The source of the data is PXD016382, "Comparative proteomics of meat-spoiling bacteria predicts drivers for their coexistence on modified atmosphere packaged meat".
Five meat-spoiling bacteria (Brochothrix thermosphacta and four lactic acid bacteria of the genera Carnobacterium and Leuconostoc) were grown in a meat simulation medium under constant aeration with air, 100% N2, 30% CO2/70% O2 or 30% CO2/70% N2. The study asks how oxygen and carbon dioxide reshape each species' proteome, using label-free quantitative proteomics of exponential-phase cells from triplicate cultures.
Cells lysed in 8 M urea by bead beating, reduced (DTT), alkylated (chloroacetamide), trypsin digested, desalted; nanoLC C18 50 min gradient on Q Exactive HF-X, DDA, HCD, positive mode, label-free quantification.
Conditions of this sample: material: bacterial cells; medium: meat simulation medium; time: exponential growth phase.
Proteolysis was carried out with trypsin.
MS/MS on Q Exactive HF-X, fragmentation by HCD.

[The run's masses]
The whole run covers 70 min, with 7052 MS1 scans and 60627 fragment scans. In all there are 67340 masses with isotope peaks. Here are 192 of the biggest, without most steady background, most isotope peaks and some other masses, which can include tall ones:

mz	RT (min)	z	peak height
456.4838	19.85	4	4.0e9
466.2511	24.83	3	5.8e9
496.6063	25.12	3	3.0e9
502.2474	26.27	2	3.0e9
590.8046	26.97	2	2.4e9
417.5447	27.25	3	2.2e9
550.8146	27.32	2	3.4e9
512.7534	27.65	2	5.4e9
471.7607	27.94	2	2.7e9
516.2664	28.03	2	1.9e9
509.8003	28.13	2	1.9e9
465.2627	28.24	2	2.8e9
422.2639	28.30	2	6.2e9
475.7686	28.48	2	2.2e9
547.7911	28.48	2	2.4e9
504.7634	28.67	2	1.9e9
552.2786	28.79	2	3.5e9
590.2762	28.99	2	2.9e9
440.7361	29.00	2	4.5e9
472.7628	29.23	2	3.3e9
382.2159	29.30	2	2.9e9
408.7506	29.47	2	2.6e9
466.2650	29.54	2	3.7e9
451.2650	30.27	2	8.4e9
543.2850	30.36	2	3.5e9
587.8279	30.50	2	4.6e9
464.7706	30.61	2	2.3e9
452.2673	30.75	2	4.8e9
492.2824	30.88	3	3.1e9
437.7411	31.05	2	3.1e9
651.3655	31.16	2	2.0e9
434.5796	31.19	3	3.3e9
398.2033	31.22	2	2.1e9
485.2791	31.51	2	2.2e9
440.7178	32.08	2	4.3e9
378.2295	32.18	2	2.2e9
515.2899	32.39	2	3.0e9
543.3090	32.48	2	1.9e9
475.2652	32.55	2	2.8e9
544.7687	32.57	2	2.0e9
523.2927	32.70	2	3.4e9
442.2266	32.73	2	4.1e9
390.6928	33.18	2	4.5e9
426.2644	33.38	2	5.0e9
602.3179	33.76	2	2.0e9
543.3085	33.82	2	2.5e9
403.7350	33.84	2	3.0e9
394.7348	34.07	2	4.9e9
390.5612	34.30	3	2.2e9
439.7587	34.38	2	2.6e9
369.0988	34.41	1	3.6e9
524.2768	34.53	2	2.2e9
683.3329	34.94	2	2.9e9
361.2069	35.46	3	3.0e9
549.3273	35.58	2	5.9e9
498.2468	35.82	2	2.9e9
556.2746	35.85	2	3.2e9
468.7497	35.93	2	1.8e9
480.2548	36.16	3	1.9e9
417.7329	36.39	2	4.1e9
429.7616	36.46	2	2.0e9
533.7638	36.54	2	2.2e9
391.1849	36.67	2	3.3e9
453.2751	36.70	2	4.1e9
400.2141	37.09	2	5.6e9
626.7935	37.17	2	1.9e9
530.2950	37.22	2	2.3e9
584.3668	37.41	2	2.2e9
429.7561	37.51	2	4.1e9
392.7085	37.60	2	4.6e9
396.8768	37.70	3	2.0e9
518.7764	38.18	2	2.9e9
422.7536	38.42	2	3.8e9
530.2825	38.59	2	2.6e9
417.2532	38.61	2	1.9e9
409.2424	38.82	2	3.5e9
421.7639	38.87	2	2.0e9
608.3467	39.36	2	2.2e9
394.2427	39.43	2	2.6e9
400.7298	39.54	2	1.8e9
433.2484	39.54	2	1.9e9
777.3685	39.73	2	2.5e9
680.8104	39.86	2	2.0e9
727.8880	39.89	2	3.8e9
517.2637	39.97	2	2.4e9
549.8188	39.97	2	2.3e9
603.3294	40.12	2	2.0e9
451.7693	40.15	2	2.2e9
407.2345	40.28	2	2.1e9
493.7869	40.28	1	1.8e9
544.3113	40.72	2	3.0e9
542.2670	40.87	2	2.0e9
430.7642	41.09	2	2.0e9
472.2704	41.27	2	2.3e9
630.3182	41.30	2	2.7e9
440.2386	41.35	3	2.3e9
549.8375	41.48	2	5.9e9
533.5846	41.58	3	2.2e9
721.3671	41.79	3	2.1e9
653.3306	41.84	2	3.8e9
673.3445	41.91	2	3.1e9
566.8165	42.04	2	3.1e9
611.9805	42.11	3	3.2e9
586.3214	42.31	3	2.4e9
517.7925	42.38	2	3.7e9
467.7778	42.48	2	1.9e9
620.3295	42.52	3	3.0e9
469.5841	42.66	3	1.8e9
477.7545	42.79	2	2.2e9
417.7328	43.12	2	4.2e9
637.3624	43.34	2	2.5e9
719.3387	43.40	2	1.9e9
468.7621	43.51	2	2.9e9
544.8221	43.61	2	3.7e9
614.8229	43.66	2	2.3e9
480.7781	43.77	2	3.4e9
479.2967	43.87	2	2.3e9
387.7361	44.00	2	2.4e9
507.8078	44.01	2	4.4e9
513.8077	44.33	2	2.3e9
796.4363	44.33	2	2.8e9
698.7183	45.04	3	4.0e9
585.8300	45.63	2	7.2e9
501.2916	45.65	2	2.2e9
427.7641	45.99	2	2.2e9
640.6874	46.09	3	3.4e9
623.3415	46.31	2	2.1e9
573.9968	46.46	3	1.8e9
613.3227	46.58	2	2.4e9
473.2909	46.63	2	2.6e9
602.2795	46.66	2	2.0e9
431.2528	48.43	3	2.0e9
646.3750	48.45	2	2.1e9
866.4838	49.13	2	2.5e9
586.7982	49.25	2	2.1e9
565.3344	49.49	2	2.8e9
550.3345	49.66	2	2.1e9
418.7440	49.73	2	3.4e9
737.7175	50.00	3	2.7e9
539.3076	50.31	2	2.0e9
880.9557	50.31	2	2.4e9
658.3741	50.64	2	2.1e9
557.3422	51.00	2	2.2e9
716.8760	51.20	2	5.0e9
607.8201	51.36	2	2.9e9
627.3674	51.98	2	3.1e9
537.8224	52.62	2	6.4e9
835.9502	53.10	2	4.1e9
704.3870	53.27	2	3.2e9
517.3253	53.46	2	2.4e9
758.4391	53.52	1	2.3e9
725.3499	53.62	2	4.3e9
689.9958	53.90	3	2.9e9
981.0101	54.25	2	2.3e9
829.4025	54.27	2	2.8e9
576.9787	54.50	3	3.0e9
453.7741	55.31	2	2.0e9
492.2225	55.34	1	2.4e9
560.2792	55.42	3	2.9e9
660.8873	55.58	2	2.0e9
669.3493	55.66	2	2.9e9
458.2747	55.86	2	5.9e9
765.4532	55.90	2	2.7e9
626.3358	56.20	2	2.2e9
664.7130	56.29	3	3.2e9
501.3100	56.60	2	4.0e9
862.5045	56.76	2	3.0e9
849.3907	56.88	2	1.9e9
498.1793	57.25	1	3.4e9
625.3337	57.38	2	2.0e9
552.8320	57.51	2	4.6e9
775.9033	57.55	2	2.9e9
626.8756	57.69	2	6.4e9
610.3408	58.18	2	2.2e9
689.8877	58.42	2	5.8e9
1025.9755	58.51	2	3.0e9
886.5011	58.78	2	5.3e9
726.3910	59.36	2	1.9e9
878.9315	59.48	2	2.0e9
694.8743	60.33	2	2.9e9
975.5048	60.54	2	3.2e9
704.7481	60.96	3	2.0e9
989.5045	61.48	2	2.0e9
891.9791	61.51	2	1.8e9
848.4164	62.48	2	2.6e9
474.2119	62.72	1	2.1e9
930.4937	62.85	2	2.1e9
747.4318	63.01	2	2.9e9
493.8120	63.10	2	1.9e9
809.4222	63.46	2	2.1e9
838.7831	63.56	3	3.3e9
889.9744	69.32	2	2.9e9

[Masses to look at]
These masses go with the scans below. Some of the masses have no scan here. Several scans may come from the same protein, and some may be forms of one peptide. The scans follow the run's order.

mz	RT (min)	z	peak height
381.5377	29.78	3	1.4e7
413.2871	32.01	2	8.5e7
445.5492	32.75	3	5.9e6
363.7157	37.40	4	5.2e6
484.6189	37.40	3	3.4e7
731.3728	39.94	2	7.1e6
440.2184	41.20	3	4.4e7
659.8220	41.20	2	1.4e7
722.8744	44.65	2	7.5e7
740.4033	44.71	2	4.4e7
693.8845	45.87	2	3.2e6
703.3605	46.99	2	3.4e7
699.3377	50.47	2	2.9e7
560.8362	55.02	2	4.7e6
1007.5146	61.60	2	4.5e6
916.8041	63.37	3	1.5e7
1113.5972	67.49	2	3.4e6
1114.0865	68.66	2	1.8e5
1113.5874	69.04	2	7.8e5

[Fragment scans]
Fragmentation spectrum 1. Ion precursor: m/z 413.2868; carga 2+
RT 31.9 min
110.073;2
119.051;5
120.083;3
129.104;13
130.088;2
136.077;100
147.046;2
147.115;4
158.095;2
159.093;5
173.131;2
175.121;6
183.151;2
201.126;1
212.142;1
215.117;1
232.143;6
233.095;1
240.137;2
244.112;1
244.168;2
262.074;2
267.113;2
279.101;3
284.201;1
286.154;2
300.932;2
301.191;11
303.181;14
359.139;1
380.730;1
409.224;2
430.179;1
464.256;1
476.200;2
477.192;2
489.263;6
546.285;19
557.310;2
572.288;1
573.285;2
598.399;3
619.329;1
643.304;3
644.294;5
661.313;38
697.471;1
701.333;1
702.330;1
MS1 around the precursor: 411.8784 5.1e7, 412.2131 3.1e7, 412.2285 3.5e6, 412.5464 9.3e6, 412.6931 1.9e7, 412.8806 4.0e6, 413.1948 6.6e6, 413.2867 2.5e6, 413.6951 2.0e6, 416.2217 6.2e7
Assignments: 147.115 [y(1)]; 301.191 [y(3)]; 598.399 [y(6)]; 697.471 [y(7)]; 129.104 [y(1)-H2O]; 130.088 [y(1)-NH3]
Shortlist:
#1 KVIAIPGK: 0.60
#2 KVVVVPGK: 0.30
Protein: Leucine--tRNA ligase (leuS, A0AB35FZN8), if the peptide is right

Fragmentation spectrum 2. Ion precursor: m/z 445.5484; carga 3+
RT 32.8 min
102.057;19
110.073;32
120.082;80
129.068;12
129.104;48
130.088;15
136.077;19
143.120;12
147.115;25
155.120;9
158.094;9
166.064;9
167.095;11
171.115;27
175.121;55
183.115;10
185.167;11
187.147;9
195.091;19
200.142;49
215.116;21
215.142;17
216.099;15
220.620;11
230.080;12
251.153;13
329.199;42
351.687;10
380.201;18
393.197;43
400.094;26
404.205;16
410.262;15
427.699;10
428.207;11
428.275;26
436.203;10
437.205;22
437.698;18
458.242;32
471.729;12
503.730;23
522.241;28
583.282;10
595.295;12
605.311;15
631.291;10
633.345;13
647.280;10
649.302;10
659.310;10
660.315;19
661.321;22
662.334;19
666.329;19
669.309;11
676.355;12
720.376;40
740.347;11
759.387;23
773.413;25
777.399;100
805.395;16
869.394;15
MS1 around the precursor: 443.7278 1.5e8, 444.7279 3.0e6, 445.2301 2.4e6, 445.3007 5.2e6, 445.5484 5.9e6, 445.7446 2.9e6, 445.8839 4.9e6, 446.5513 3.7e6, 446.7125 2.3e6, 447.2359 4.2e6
Assignments: 175.121 [y(1)]; 393.197 [y(3)]; 522.241 [y(4)]; 669.309 [y(5)]; 740.347 [y(6)]; 869.394 [y(7)]; 503.730 [y(8) 2+]; 216.099 [b(2)]; 595.295 [b(5)]; 666.329 [b(6)]; 471.729 [b(8) 2+]; 158.094 [y(1)-NH3]; 329.199 [y(3)-CH4SO]; 458.242 [y(4)-CH4SO]; 605.311 [y(5)-CH4SO]; 676.355 [y(6)-CH4SO]; 805.395 [y(7)-CH4SO]; 649.302 [b(6)-NH3]; 380.201 [IHE internal]; 102.057 [immonium E]; 110.073 [immonium H]; 120.082 [immonium F]
Shortlist:
#1 TNIHEAFEAM[Oxidation]R: 0.99
Protein: PTS cellobiose transporter subunit IIA (KII88_03080, A0AB35FXZ0)

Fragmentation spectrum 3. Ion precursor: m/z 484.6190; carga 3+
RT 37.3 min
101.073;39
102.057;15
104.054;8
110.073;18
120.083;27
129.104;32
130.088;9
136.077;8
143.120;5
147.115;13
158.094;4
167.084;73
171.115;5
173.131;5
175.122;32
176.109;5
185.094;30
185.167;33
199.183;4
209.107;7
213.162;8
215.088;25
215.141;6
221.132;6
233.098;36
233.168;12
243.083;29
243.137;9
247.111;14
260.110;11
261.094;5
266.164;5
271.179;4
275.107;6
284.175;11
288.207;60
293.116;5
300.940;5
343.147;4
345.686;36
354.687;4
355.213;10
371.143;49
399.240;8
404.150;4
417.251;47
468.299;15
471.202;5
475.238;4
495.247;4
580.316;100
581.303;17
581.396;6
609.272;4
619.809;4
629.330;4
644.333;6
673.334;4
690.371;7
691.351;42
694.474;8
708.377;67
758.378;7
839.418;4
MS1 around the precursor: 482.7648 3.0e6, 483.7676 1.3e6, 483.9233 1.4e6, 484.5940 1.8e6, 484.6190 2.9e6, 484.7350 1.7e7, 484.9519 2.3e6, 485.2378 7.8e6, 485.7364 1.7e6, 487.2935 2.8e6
Assignments: 147.115 [y(1)]; 284.175 [y(2)]; 355.213 [y(3)]; 468.299 [y(4)]; 694.474 [y(6)]; 629.330 [b(6)]; 758.378 [b(7)]; 129.104 [y(1)-H2O]; 130.088 [y(1)-NH3]; 266.164 [y(2)-H2O]; 102.057 [immonium E]; 110.073 [immonium H]
Shortlist:
#1 LKDSNAELLLAHK: 0.90
Protein: PTS cellobiose transporter subunit IIA (KII88_03080, A0AB35FXZ0)
Looks chimeric with: EMQYELR/2 at m/z 484.73, with 175.122 [y(1)]; 261.094 [b(2)]; 288.207 [y(2)]; 417.251 [y(3)]; 580.316 [y(4)]; 708.377 [y(5)]; 839.418 [y(6)]

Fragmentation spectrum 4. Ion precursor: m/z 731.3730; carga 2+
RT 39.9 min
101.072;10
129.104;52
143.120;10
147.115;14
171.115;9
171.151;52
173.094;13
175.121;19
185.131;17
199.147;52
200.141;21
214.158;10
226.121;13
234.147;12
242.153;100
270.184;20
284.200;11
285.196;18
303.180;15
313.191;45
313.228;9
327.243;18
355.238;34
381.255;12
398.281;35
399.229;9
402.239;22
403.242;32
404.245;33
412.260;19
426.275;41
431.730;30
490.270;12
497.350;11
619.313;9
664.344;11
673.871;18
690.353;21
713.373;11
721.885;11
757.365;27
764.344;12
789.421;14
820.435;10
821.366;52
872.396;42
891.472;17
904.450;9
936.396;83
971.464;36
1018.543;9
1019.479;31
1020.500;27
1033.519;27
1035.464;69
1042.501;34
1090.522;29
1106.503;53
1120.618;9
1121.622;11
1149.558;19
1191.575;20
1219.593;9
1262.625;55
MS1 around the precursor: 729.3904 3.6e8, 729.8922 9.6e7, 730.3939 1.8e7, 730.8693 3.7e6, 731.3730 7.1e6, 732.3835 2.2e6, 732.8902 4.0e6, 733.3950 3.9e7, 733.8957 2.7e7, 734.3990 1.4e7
Assignments: 175.121 [y(1)]; 303.180 [y(3)]; 764.344 [y(7)]; 821.366 [y(8)]; 936.396 [y(9)]; 1035.464 [y(10)]; 1106.503 [y(11)]; 1219.593 [y(12)]; 242.153 [b(3)]; 355.238 [b(4)]; 426.275 [b(5)]; 757.365 [y(8)-CH4SO]; 872.396 [y(9)-CH4SO]; 971.464 [y(10)-CH4SO]; 1042.501 [y(11)-CH4SO]; 101.072 [a(2)]; 214.158 [a(3)]; 327.243 [a(4)]; 398.281 [a(5)]; 284.200 [GIL internal]; 399.229 [LAVD internal]
Shortlist:
#1 AGILAVDGGQM[Oxidation]EGAR via the M+1 peak: 0.99
Protein: Amino acid ABC transporter permease (KIJ07_01270, A0ABS7V121)

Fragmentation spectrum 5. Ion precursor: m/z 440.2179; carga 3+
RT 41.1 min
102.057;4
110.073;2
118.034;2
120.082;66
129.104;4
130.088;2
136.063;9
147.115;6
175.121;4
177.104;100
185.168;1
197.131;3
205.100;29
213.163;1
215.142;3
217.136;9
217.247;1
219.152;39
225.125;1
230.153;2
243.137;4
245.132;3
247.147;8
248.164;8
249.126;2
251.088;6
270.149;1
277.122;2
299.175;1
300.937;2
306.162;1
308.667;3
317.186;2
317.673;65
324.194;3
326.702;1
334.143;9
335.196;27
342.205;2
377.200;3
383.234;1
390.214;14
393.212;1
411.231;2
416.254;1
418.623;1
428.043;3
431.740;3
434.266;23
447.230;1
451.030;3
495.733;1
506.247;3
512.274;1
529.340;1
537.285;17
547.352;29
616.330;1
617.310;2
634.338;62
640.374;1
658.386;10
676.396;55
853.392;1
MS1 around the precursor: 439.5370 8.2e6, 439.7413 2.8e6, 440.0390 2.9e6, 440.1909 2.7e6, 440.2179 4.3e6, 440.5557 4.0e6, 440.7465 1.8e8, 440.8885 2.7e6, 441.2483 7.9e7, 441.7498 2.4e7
Compared with scan 2, this peptide measures about 15.99 Da lighter. The peaks in common include scan 2's y(1). Moved by the same mass, divided by the ion's charge: that scan's y(3) to 377.200, y(4) to 506.247, y(7) to 853.392, y(8) 2+ to 495.733.
Assignments: 175.121 [y(1)]; 306.162 [y(2)]; 377.200 [y(3)]; 506.247 [y(4)]; 853.392 [y(7)]; 495.733 [y(8) 2+]; 102.057 [immonium E]; 110.073 [immonium H]; 120.082 [immonium F]
Shortlist:
#1 TNIHEAFEAMR: 0.90
Protein: PTS cellobiose transporter subunit IIA (KII88_03080, A0AB35FXZ0)

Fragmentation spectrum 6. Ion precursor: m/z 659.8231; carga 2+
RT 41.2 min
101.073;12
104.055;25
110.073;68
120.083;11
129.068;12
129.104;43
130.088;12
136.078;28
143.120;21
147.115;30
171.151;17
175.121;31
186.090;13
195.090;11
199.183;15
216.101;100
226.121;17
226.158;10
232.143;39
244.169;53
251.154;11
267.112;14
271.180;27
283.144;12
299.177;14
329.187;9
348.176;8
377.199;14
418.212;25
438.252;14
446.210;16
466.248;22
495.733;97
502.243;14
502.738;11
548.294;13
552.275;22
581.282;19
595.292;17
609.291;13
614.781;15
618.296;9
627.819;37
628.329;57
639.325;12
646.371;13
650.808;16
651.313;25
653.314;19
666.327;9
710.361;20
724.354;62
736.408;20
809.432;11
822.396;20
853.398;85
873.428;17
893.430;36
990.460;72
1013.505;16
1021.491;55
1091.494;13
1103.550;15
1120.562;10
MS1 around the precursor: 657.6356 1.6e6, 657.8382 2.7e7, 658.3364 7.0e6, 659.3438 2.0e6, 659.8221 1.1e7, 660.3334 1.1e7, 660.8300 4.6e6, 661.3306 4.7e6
The same neutral mass as scan 5, at another charge and at about the same time. Shared peaks include that scan's y(1), y(3), y(7) and y(8) 2+.
Assignments: 175.121 [y(1)]; 377.199 [y(3)]; 653.314 [y(5)]; 724.354 [y(6)]; 853.398 [y(7)]; 990.460 [y(8)]; 495.733 [y(8) 2+]; 1103.550 [y(9)]; 552.275 [y(9) 2+]; 216.101 [b(2)]; 329.187 [b(3)]; 466.248 [b(4)]; 595.292 [b(5)]; 666.327 [b(6)]; 438.252 [a(4)]; 651.313 [precursor-NH3 2+]; 251.154 [IH internal]; 267.112 [HE internal]; 104.055 [immonium M]; 110.073 [immonium H]; 120.083 [immonium F]
Shortlist:
#1 TNIHEAFEAMR: 0.99
Protein: PTS cellobiose transporter subunit IIA (KII88_03080, A0AB35FXZ0)

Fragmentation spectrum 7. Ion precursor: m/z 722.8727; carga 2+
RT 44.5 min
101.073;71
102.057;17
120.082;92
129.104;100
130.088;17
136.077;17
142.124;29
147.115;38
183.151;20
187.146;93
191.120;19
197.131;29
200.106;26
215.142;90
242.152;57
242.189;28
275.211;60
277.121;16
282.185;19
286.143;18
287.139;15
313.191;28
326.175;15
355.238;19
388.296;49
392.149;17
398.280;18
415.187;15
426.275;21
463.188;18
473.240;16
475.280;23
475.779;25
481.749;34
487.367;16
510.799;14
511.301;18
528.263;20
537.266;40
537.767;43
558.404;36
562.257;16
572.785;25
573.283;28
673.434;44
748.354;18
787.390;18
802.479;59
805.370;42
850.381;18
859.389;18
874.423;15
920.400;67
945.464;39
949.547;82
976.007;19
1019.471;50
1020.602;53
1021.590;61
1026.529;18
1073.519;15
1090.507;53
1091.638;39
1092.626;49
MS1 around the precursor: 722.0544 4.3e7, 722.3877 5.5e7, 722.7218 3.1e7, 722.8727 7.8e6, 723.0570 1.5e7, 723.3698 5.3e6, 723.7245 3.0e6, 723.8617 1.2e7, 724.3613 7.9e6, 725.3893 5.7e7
Assignments: 748.354 [y(7)]; 805.370 [y(8)]; 920.400 [y(9)]; 1019.471 [y(10)]; 1090.507 [y(11)]; 242.152 [b(3)]; 355.238 [b(4)]; 426.275 [b(5)]; 101.073 [a(2)]; 398.280 [a(5)]; 102.057 [immonium E]
Shortlist:
#1 AGILAVDGGQMEGAR: 0.90
Protein: Amino acid ABC transporter permease (KIJ07_01270, A0ABS7V121)
Looks chimeric with: LTEDKAESAQAAFEDAVIKK/3 at m/z 722.05, with 147.115 [y(1)]; 215.142 [b(2)]; 275.211 [y(2)]; 388.296 [y(3)]; 487.367 [y(4)]; 558.404 [y(5)]; 673.434 [y(6)]; 787.390 [b(7)]; 802.479 [y(7)]; 874.423 [b(8)]; 945.464 [b(9)]; 949.547 [y(8)]; 1073.519 [b(10)]

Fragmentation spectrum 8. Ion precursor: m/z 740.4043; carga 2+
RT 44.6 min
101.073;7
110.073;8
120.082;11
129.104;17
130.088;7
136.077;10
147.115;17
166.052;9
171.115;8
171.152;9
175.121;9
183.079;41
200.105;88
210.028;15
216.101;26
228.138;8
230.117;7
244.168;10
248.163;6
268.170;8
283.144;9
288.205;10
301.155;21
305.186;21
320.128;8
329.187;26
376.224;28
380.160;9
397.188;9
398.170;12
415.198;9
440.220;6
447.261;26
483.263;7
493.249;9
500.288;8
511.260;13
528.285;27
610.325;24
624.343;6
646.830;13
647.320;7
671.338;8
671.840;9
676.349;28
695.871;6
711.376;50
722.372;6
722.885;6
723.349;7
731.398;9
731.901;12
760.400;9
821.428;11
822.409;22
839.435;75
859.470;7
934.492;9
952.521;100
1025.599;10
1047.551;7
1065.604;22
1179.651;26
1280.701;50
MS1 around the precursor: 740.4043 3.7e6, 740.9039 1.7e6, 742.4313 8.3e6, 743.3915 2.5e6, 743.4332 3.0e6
Assignments: 147.115 [y(1)]; 248.163 [y(2)]; 305.186 [y(3)]; 376.224 [y(4)]; 447.261 [y(5)]; 610.325 [y(6)]; 711.376 [y(7)]; 839.435 [y(8)]; 952.521 [y(9)]; 1065.604 [y(10)]; 1179.651 [y(11)]; 1280.701 [y(12)]; 200.105 [b(2)]; 301.155 [b(3)]; 415.198 [b(4)]; 528.285 [b(5)]; 129.104 [y(1)-H2O]; 130.088 [y(1)-NH3]; 821.428 [y(8)-H2O]; 822.409 [y(8)-NH3]; 695.871 [y(13)-H2O 2+]; 183.079 [b(2)-NH3]; 283.144 [b(3)-H2O]; 397.188 [b(4)-H2O]; 398.170 [b(4)-NH3]; 511.260 [b(5)-NH3]; 624.343 [b(6)-NH3]; 500.288 [a(5)]; 731.398 [precursor-H2O 2+]; 216.101 [TN internal]; 228.138 [NL internal]; 230.117 [QT internal]; 329.187 [TNL internal]; 101.073 [immonium Q]; 136.077 [immonium Y]; 731.901 [precursor-H2O 2+ isotope]
Shortlist:
#1 AQTNLLQTYAAGTK: 0.99
Protein: PTS cellobiose transporter subunit IIA (KII88_03080, A0AB35FXZ0)

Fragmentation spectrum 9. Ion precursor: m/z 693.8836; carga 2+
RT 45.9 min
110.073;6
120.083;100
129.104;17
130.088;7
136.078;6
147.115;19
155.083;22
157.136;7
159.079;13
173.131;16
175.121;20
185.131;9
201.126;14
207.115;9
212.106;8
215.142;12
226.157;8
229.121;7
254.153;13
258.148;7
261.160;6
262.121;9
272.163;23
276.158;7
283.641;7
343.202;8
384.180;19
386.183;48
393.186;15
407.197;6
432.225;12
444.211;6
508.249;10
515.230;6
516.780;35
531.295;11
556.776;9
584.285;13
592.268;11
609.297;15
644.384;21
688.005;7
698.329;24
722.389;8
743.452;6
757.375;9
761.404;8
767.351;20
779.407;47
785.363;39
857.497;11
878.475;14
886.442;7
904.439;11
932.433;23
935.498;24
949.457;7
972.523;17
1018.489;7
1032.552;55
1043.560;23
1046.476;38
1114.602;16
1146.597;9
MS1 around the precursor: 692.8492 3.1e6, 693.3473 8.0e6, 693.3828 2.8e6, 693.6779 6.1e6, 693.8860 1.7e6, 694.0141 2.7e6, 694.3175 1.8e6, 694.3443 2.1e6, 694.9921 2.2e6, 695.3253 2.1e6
Assignments: -
Shortlist: no peptide assigned

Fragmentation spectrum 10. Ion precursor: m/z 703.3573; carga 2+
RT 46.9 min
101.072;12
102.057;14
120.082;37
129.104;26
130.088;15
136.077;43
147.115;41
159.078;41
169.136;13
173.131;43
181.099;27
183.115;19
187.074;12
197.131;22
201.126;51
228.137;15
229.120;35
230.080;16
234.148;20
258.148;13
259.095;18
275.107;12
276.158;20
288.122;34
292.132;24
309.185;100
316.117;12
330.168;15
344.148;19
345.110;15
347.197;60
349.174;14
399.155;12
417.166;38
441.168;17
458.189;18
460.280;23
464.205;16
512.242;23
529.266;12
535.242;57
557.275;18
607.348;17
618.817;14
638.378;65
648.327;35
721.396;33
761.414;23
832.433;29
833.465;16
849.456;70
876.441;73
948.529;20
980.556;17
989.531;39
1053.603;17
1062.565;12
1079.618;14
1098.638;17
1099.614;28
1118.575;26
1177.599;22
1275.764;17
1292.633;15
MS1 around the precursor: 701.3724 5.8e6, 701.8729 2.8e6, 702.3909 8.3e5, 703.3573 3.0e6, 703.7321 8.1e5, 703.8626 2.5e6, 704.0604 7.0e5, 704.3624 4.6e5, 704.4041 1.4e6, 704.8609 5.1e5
Assignments: 147.115 [y(1)]; 276.158 [y(2)]; 347.197 [y(3)]; 460.280 [y(4)]; 607.348 [y(5)]; 721.396 [y(6)]; 849.456 [y(7)]; 948.529 [y(8)]; 1062.565 [y(9)]; 1177.599 [y(10)]; 1292.633 [y(11)]; 229.120 [b(2)]; 344.148 [b(3)]; 458.189 [b(4)]; 129.104 [y(1)-H2O]; 130.088 [y(1)-NH3]; 258.148 [y(2)-H2O]; 330.168 [y(3)-NH3]; 832.433 [y(7)-NH3]; 441.168 [b(4)-NH3]; 201.126 [a(2)]; 345.110 [DDN internal]; 101.072 [immonium Q]; 102.057 [immonium E]; 120.082 [immonium F]
Shortlist:
#1 LDDNVQNFIAEK: 0.90
Protein: Leucine--tRNA ligase (leuS, A0AB35FZN8)
Looks chimeric with: TGEEIDLIADDSK/2 at m/z 703.35, with 159.078 [b(2)]; 234.148 [y(2)]; 288.122 [b(3)]; 349.174 [y(3)]; 417.166 [b(4)]; 464.205 [y(4)]; 535.242 [y(5)]; 648.327 [y(6)]; 761.414 [y(7)]; 876.441 [y(8)]; 989.531 [y(9)]; 1118.575 [y(10)]

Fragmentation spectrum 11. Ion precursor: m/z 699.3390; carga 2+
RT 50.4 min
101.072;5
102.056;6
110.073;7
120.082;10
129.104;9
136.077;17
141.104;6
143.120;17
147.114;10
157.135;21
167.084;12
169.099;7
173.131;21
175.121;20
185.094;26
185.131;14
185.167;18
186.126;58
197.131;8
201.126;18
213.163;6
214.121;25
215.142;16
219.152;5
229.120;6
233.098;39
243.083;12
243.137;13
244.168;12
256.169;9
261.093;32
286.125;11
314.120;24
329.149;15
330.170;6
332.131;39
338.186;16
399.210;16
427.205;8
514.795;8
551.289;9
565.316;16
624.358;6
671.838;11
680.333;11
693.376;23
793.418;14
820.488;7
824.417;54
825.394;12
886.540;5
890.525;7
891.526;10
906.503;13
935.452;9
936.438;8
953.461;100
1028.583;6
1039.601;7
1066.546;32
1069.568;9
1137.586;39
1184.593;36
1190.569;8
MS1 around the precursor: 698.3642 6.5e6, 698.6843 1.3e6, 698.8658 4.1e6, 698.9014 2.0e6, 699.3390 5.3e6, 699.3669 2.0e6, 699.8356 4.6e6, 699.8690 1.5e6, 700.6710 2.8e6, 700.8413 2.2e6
Assignments: 175.121 [y(1)]; 338.186 [y(2)]; 565.316 [y(4)]; 693.376 [y(5)]; 824.417 [y(6)]; 953.461 [y(7)]; 1066.546 [y(8)]; 1137.586 [y(9)]; 261.093 [b(2)]; 332.131 [b(3)]; 935.452 [y(7)-H2O]; 936.438 [y(7)-NH3]; 243.083 [b(2)-H2O]; 314.120 [b(3)-H2O]; 427.205 [b(4)-H2O]; 102.056 [a(1)]; 233.098 [a(2)]; 157.135 [AI-CO internal]; 185.131 [AI internal]; 215.142 [IE-CO internal]; 243.137 [IE internal]; 101.072 [immonium Q]; 136.077 [immonium Y]
Shortlist:
#1 EMAIEMQNLYR: 0.99
Protein: PTS cellobiose transporter subunit IIA (KII88_03080, A0AB35FXZ0)
Looks chimeric with: NVDYLIEYGSPK/2 at m/z 699.36, with 147.114 [y(1)]; 214.121 [b(2)]; 244.168 [y(2)]; 329.149 [b(3)]; 551.289 [y(5)]; 680.333 [y(6)]; 793.418 [y(7)]; 906.503 [y(8)]; 1069.568 [y(9)]; 1184.593 [y(10)]

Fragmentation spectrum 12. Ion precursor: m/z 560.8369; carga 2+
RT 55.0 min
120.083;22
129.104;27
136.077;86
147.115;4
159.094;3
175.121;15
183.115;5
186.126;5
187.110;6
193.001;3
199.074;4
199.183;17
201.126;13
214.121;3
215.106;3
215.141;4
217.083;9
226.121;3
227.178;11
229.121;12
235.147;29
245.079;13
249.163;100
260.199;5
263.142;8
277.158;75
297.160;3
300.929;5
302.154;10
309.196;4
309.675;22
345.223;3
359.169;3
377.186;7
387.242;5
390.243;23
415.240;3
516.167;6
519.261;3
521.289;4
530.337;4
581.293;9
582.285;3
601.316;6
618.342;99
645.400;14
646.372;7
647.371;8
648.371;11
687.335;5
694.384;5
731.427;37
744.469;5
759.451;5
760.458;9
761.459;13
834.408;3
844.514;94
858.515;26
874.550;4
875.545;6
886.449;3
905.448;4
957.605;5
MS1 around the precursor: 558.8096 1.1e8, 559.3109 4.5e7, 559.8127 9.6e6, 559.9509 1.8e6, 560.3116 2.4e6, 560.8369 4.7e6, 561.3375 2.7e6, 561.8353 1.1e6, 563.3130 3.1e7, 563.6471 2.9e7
Assignments: 175.121 [y(1)]; 521.289 [y(4)]; 618.342 [y(5)]; 309.675 [y(5) 2+]; 731.427 [y(6)]; 844.514 [y(7)]; 957.605 [y(8)]; 277.158 [b(2)]; 390.243 [b(3)]; 601.316 [y(5)-NH3]; 249.163 [a(2)]; 199.183 [II-CO internal]; 226.121 [PQ internal]; 227.178 [II internal]; 297.160 [PQA internal]; 120.083 [immonium F]; 136.077 [immonium Y]
Shortlist:
#1 YIILPQAFR: 0.99
Protein: Amino acid ABC transporter permease (KIJ07_01270, A0ABS7V121)

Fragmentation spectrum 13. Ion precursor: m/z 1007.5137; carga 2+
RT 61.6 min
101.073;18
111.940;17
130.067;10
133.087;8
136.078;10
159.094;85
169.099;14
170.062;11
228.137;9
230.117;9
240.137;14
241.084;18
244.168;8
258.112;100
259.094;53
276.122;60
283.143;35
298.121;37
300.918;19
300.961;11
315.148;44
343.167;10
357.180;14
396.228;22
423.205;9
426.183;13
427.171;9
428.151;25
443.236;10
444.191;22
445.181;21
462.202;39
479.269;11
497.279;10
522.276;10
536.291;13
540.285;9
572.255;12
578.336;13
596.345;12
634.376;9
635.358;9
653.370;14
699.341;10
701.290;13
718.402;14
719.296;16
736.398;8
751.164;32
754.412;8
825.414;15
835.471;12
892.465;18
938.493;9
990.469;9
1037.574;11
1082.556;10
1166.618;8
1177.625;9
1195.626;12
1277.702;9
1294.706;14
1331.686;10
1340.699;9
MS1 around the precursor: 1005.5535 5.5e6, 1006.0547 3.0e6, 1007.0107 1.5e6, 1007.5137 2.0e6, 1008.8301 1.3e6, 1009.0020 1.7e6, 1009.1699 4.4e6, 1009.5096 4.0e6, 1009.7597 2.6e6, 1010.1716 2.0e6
Assignments: 276.122 [y(2)]; 462.202 [y(3)]; 719.296 [y(5)]; 540.285 [b(6)]; 653.370 [b(7)]; 754.412 [b(8)]; 1082.556 [b(11)]; 1195.626 [b(12)]; 1294.706 [b(13)]; 258.112 [y(2)-H2O]; 259.094 [y(2)-NH3]; 444.191 [y(3)-H2O]; 445.181 [y(3)-NH3]; 701.290 [y(5)-H2O]; 169.099 [b(2)-H2O]; 240.137 [b(3)-H2O]; 522.276 [b(6)-H2O]; 635.358 [b(7)-H2O]; 736.398 [b(8)-H2O]; 835.471 [b(9)-H2O]; 1177.625 [b(12)-H2O]; 1277.702 [b(13)-NH3]; 228.137 [VQ internal]; 283.143 [PGQ internal]; 315.148 [WQ internal]; 357.180 [VQE internal]; 396.228 [PGQL internal]; 497.279 [PGQLT internal]; 596.345 [PGQLTV internal]; 101.073 [immonium Q]; 159.094 [immonium W]
Shortlist:
#1 VSAPGQLTVNDLVQEWQE via the M+1 peak: 0.90
Protein: 3-dehydroquinate dehydratase (C122C_0605, A0ABM9V0M5)

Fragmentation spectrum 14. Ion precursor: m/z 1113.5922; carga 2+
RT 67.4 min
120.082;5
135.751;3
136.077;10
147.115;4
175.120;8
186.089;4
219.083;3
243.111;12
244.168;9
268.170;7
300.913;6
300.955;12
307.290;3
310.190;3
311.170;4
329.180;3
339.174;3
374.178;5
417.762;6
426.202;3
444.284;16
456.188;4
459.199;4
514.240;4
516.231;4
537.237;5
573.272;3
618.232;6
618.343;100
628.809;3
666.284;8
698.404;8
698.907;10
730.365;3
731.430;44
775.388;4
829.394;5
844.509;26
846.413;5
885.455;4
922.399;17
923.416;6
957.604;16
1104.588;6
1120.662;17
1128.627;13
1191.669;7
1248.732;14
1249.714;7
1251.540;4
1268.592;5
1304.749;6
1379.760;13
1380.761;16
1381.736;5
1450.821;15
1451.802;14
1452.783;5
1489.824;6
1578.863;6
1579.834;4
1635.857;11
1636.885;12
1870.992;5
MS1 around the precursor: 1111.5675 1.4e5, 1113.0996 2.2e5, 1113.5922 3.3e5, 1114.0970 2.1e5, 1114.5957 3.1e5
Assignments: 175.120 [y(1)]; 618.343 [y(5)]; 731.430 [y(6)]; 844.509 [y(7)]; 957.604 [y(8)]; 1120.662 [y(9)]; 1248.732 [y(10)]; 1379.760 [y(11)]; 1450.821 [y(12)]; 1578.863 [y(13)]; 1635.857 [y(14)]; 186.089 [b(2)]; 243.111 [b(3)]; 775.388 [b(8)]; 846.413 [b(9)]; 1268.592 [b(12)]; 339.174 [b(4)-NH3]; 426.202 [b(5)-NH3]; 573.272 [b(6)-NH3]; 829.394 [b(9)-NH3]; 1251.540 [b(12)-NH3]; 1104.588 [precursor-NH3 2+]; 120.082 [immonium F]; 136.077 [immonium Y]; 1380.761 [y(11) isotope]
Shortlist:
#1 ANGLSFGQAMQYIILPQAFR via the M+1 peak: 0.85
#2 ANGLSFGQAMQ[Deamidated]YIILPQAFR: 0.10
Protein: Amino acid ABC transporter permease (KIJ07_01270, A0ABS7V121)

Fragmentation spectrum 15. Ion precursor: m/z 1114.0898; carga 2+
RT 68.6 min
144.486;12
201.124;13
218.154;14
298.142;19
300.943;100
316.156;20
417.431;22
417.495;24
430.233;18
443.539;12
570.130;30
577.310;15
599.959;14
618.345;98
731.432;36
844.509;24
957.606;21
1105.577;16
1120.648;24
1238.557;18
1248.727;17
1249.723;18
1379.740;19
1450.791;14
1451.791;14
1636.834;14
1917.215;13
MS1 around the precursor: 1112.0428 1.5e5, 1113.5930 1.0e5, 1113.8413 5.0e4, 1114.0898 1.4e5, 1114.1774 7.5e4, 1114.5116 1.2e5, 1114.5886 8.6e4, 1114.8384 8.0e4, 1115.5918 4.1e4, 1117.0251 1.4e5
Assignments: 618.345 [y(5)]; 731.432 [y(6)]; 844.509 [y(7)]; 957.606 [y(8)]; 1120.648 [y(9)]; 1248.727 [y(10)]; 1379.740 [y(11)]; 1450.791 [y(12)]; 1249.723 [y(10) isotope]; 1451.791 [y(12) isotope]
Shortlist:
#1 AN[Deamidated]GLSFGQAMQYIILPQAFR via the M+1 peak: 0.85
Protein: Amino acid ABC transporter permease (KIJ07_01270, A0ABS7V121)

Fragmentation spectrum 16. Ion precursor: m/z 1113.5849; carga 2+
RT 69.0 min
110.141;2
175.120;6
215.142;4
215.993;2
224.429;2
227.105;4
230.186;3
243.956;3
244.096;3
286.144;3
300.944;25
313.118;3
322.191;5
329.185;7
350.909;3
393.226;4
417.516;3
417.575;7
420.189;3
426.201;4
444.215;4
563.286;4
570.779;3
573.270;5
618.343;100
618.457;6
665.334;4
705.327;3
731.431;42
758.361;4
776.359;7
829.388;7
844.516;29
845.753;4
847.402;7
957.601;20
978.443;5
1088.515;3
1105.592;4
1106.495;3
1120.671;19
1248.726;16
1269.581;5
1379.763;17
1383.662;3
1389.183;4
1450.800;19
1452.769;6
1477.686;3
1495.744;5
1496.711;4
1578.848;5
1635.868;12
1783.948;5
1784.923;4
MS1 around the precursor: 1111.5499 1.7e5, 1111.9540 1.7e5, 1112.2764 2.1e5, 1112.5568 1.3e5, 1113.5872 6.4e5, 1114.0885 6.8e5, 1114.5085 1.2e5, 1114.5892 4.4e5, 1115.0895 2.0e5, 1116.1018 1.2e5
Relative to scan 12, this peptide measures about 1105.50 Da heavier. Shared peaks include that scan's y(1), y(5), y(6), y(7) and y(8). Shifted by that mass: scan 12's b(3) to 1495.744 (b(14) here).
Assignments: 175.120 [y(1)]; 322.191 [y(2)]; 393.226 [y(3)]; 618.343 [y(5)]; 731.431 [y(6)]; 844.516 [y(7)]; 957.601 [y(8)]; 1120.671 [y(9)]; 1248.726 [y(10)]; 1379.763 [y(11)]; 1450.800 [y(12)]; 1578.848 [y(13)]; 1635.868 [y(14)]; 244.096 [b(3)]; 444.215 [b(5)]; 776.359 [b(8)]; 847.402 [b(9)]; 978.443 [b(10)]; 1106.495 [b(11)]; 1269.581 [b(12)]; 1495.744 [b(14)]; 426.201 [b(5)-H2O]; 573.270 [b(6)-H2O]; 758.361 [b(8)-H2O]; 829.388 [b(9)-H2O]; 1088.515 [b(11)-H2O]; 286.144 [N[Deamidated]GL internal]; 420.189 [SFGQ internal]
Shortlist:
#1 AN[Deamidated]GLSFGQAMQYIILPQAFR: 0.95
Protein: Amino acid ABC transporter permease (KIJ07_01270, A0ABS7V121)

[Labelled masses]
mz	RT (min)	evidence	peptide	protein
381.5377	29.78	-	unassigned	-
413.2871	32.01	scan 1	KVIAIPGK (uncertain)	leuS, if the peptide is right
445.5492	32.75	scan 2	TNIHEAFEAM[Oxidation]R	PTS cellobiose transporter subunit IIA (A0AB35FXZ0)
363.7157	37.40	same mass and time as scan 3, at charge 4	LKDSNAELLLAHK	PTS cellobiose transporter subunit IIA (A0AB35FXZ0)
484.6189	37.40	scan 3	LKDSNAELLLAHK	PTS cellobiose transporter subunit IIA (A0AB35FXZ0)
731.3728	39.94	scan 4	AGILAVDGGQM[Oxidation]EGAR via the M+1 peak	Amino acid ABC transporter permease (A0ABS7V121)
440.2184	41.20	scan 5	TNIHEAFEAMR	PTS cellobiose transporter subunit IIA (A0AB35FXZ0)
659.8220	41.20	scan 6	TNIHEAFEAMR	PTS cellobiose transporter subunit IIA (A0AB35FXZ0)
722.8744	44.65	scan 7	AGILAVDGGQMEGAR	Amino acid ABC transporter permease (A0ABS7V121)
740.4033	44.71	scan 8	AQTNLLQTYAAGTK	PTS cellobiose transporter subunit IIA (A0AB35FXZ0)
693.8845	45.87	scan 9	unassigned	-
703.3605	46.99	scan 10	LDDNVQNFIAEK	leuS
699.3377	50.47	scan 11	EMAIEMQNLYR	PTS cellobiose transporter subunit IIA (A0AB35FXZ0)
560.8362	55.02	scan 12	YIILPQAFR	Amino acid ABC transporter permease (A0ABS7V121)
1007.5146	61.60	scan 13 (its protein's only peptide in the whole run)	VSAPGQLTVNDLVQEWQE via the M+1 peak	3-dehydroquinate dehydratase (A0ABM9V0M5) (rests on one peptide)
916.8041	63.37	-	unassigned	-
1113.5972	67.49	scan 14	ANGLSFGQAMQYIILPQAFR via the M+1 peak	Amino acid ABC transporter permease (A0ABS7V121)
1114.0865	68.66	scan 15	AN[Deamidated]GLSFGQAMQYIILPQAFR via the M+1 peak	Amino acid ABC transporter permease (A0ABS7V121)
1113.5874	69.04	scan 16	AN[Deamidated]GLSFGQAMQYIILPQAFR	Amino acid ABC transporter permease (A0ABS7V121)

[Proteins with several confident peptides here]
- Scans 2, 3, 5, 6, 8 and 11: 4 peptides of PTS cellobiose transporter subunit IIA (KII88_03080, A0AB35FXZ0). These scans cover residues 22-32, 43-69 and 91-101 of its 121 residues.
- Scans 4, 7, 12, 14, 15 and 16: 3 peptides of Amino acid ABC transporter permease (KIJ07_01270, A0ABS7V121). These scans cover residues 104-138 of its 213 residues.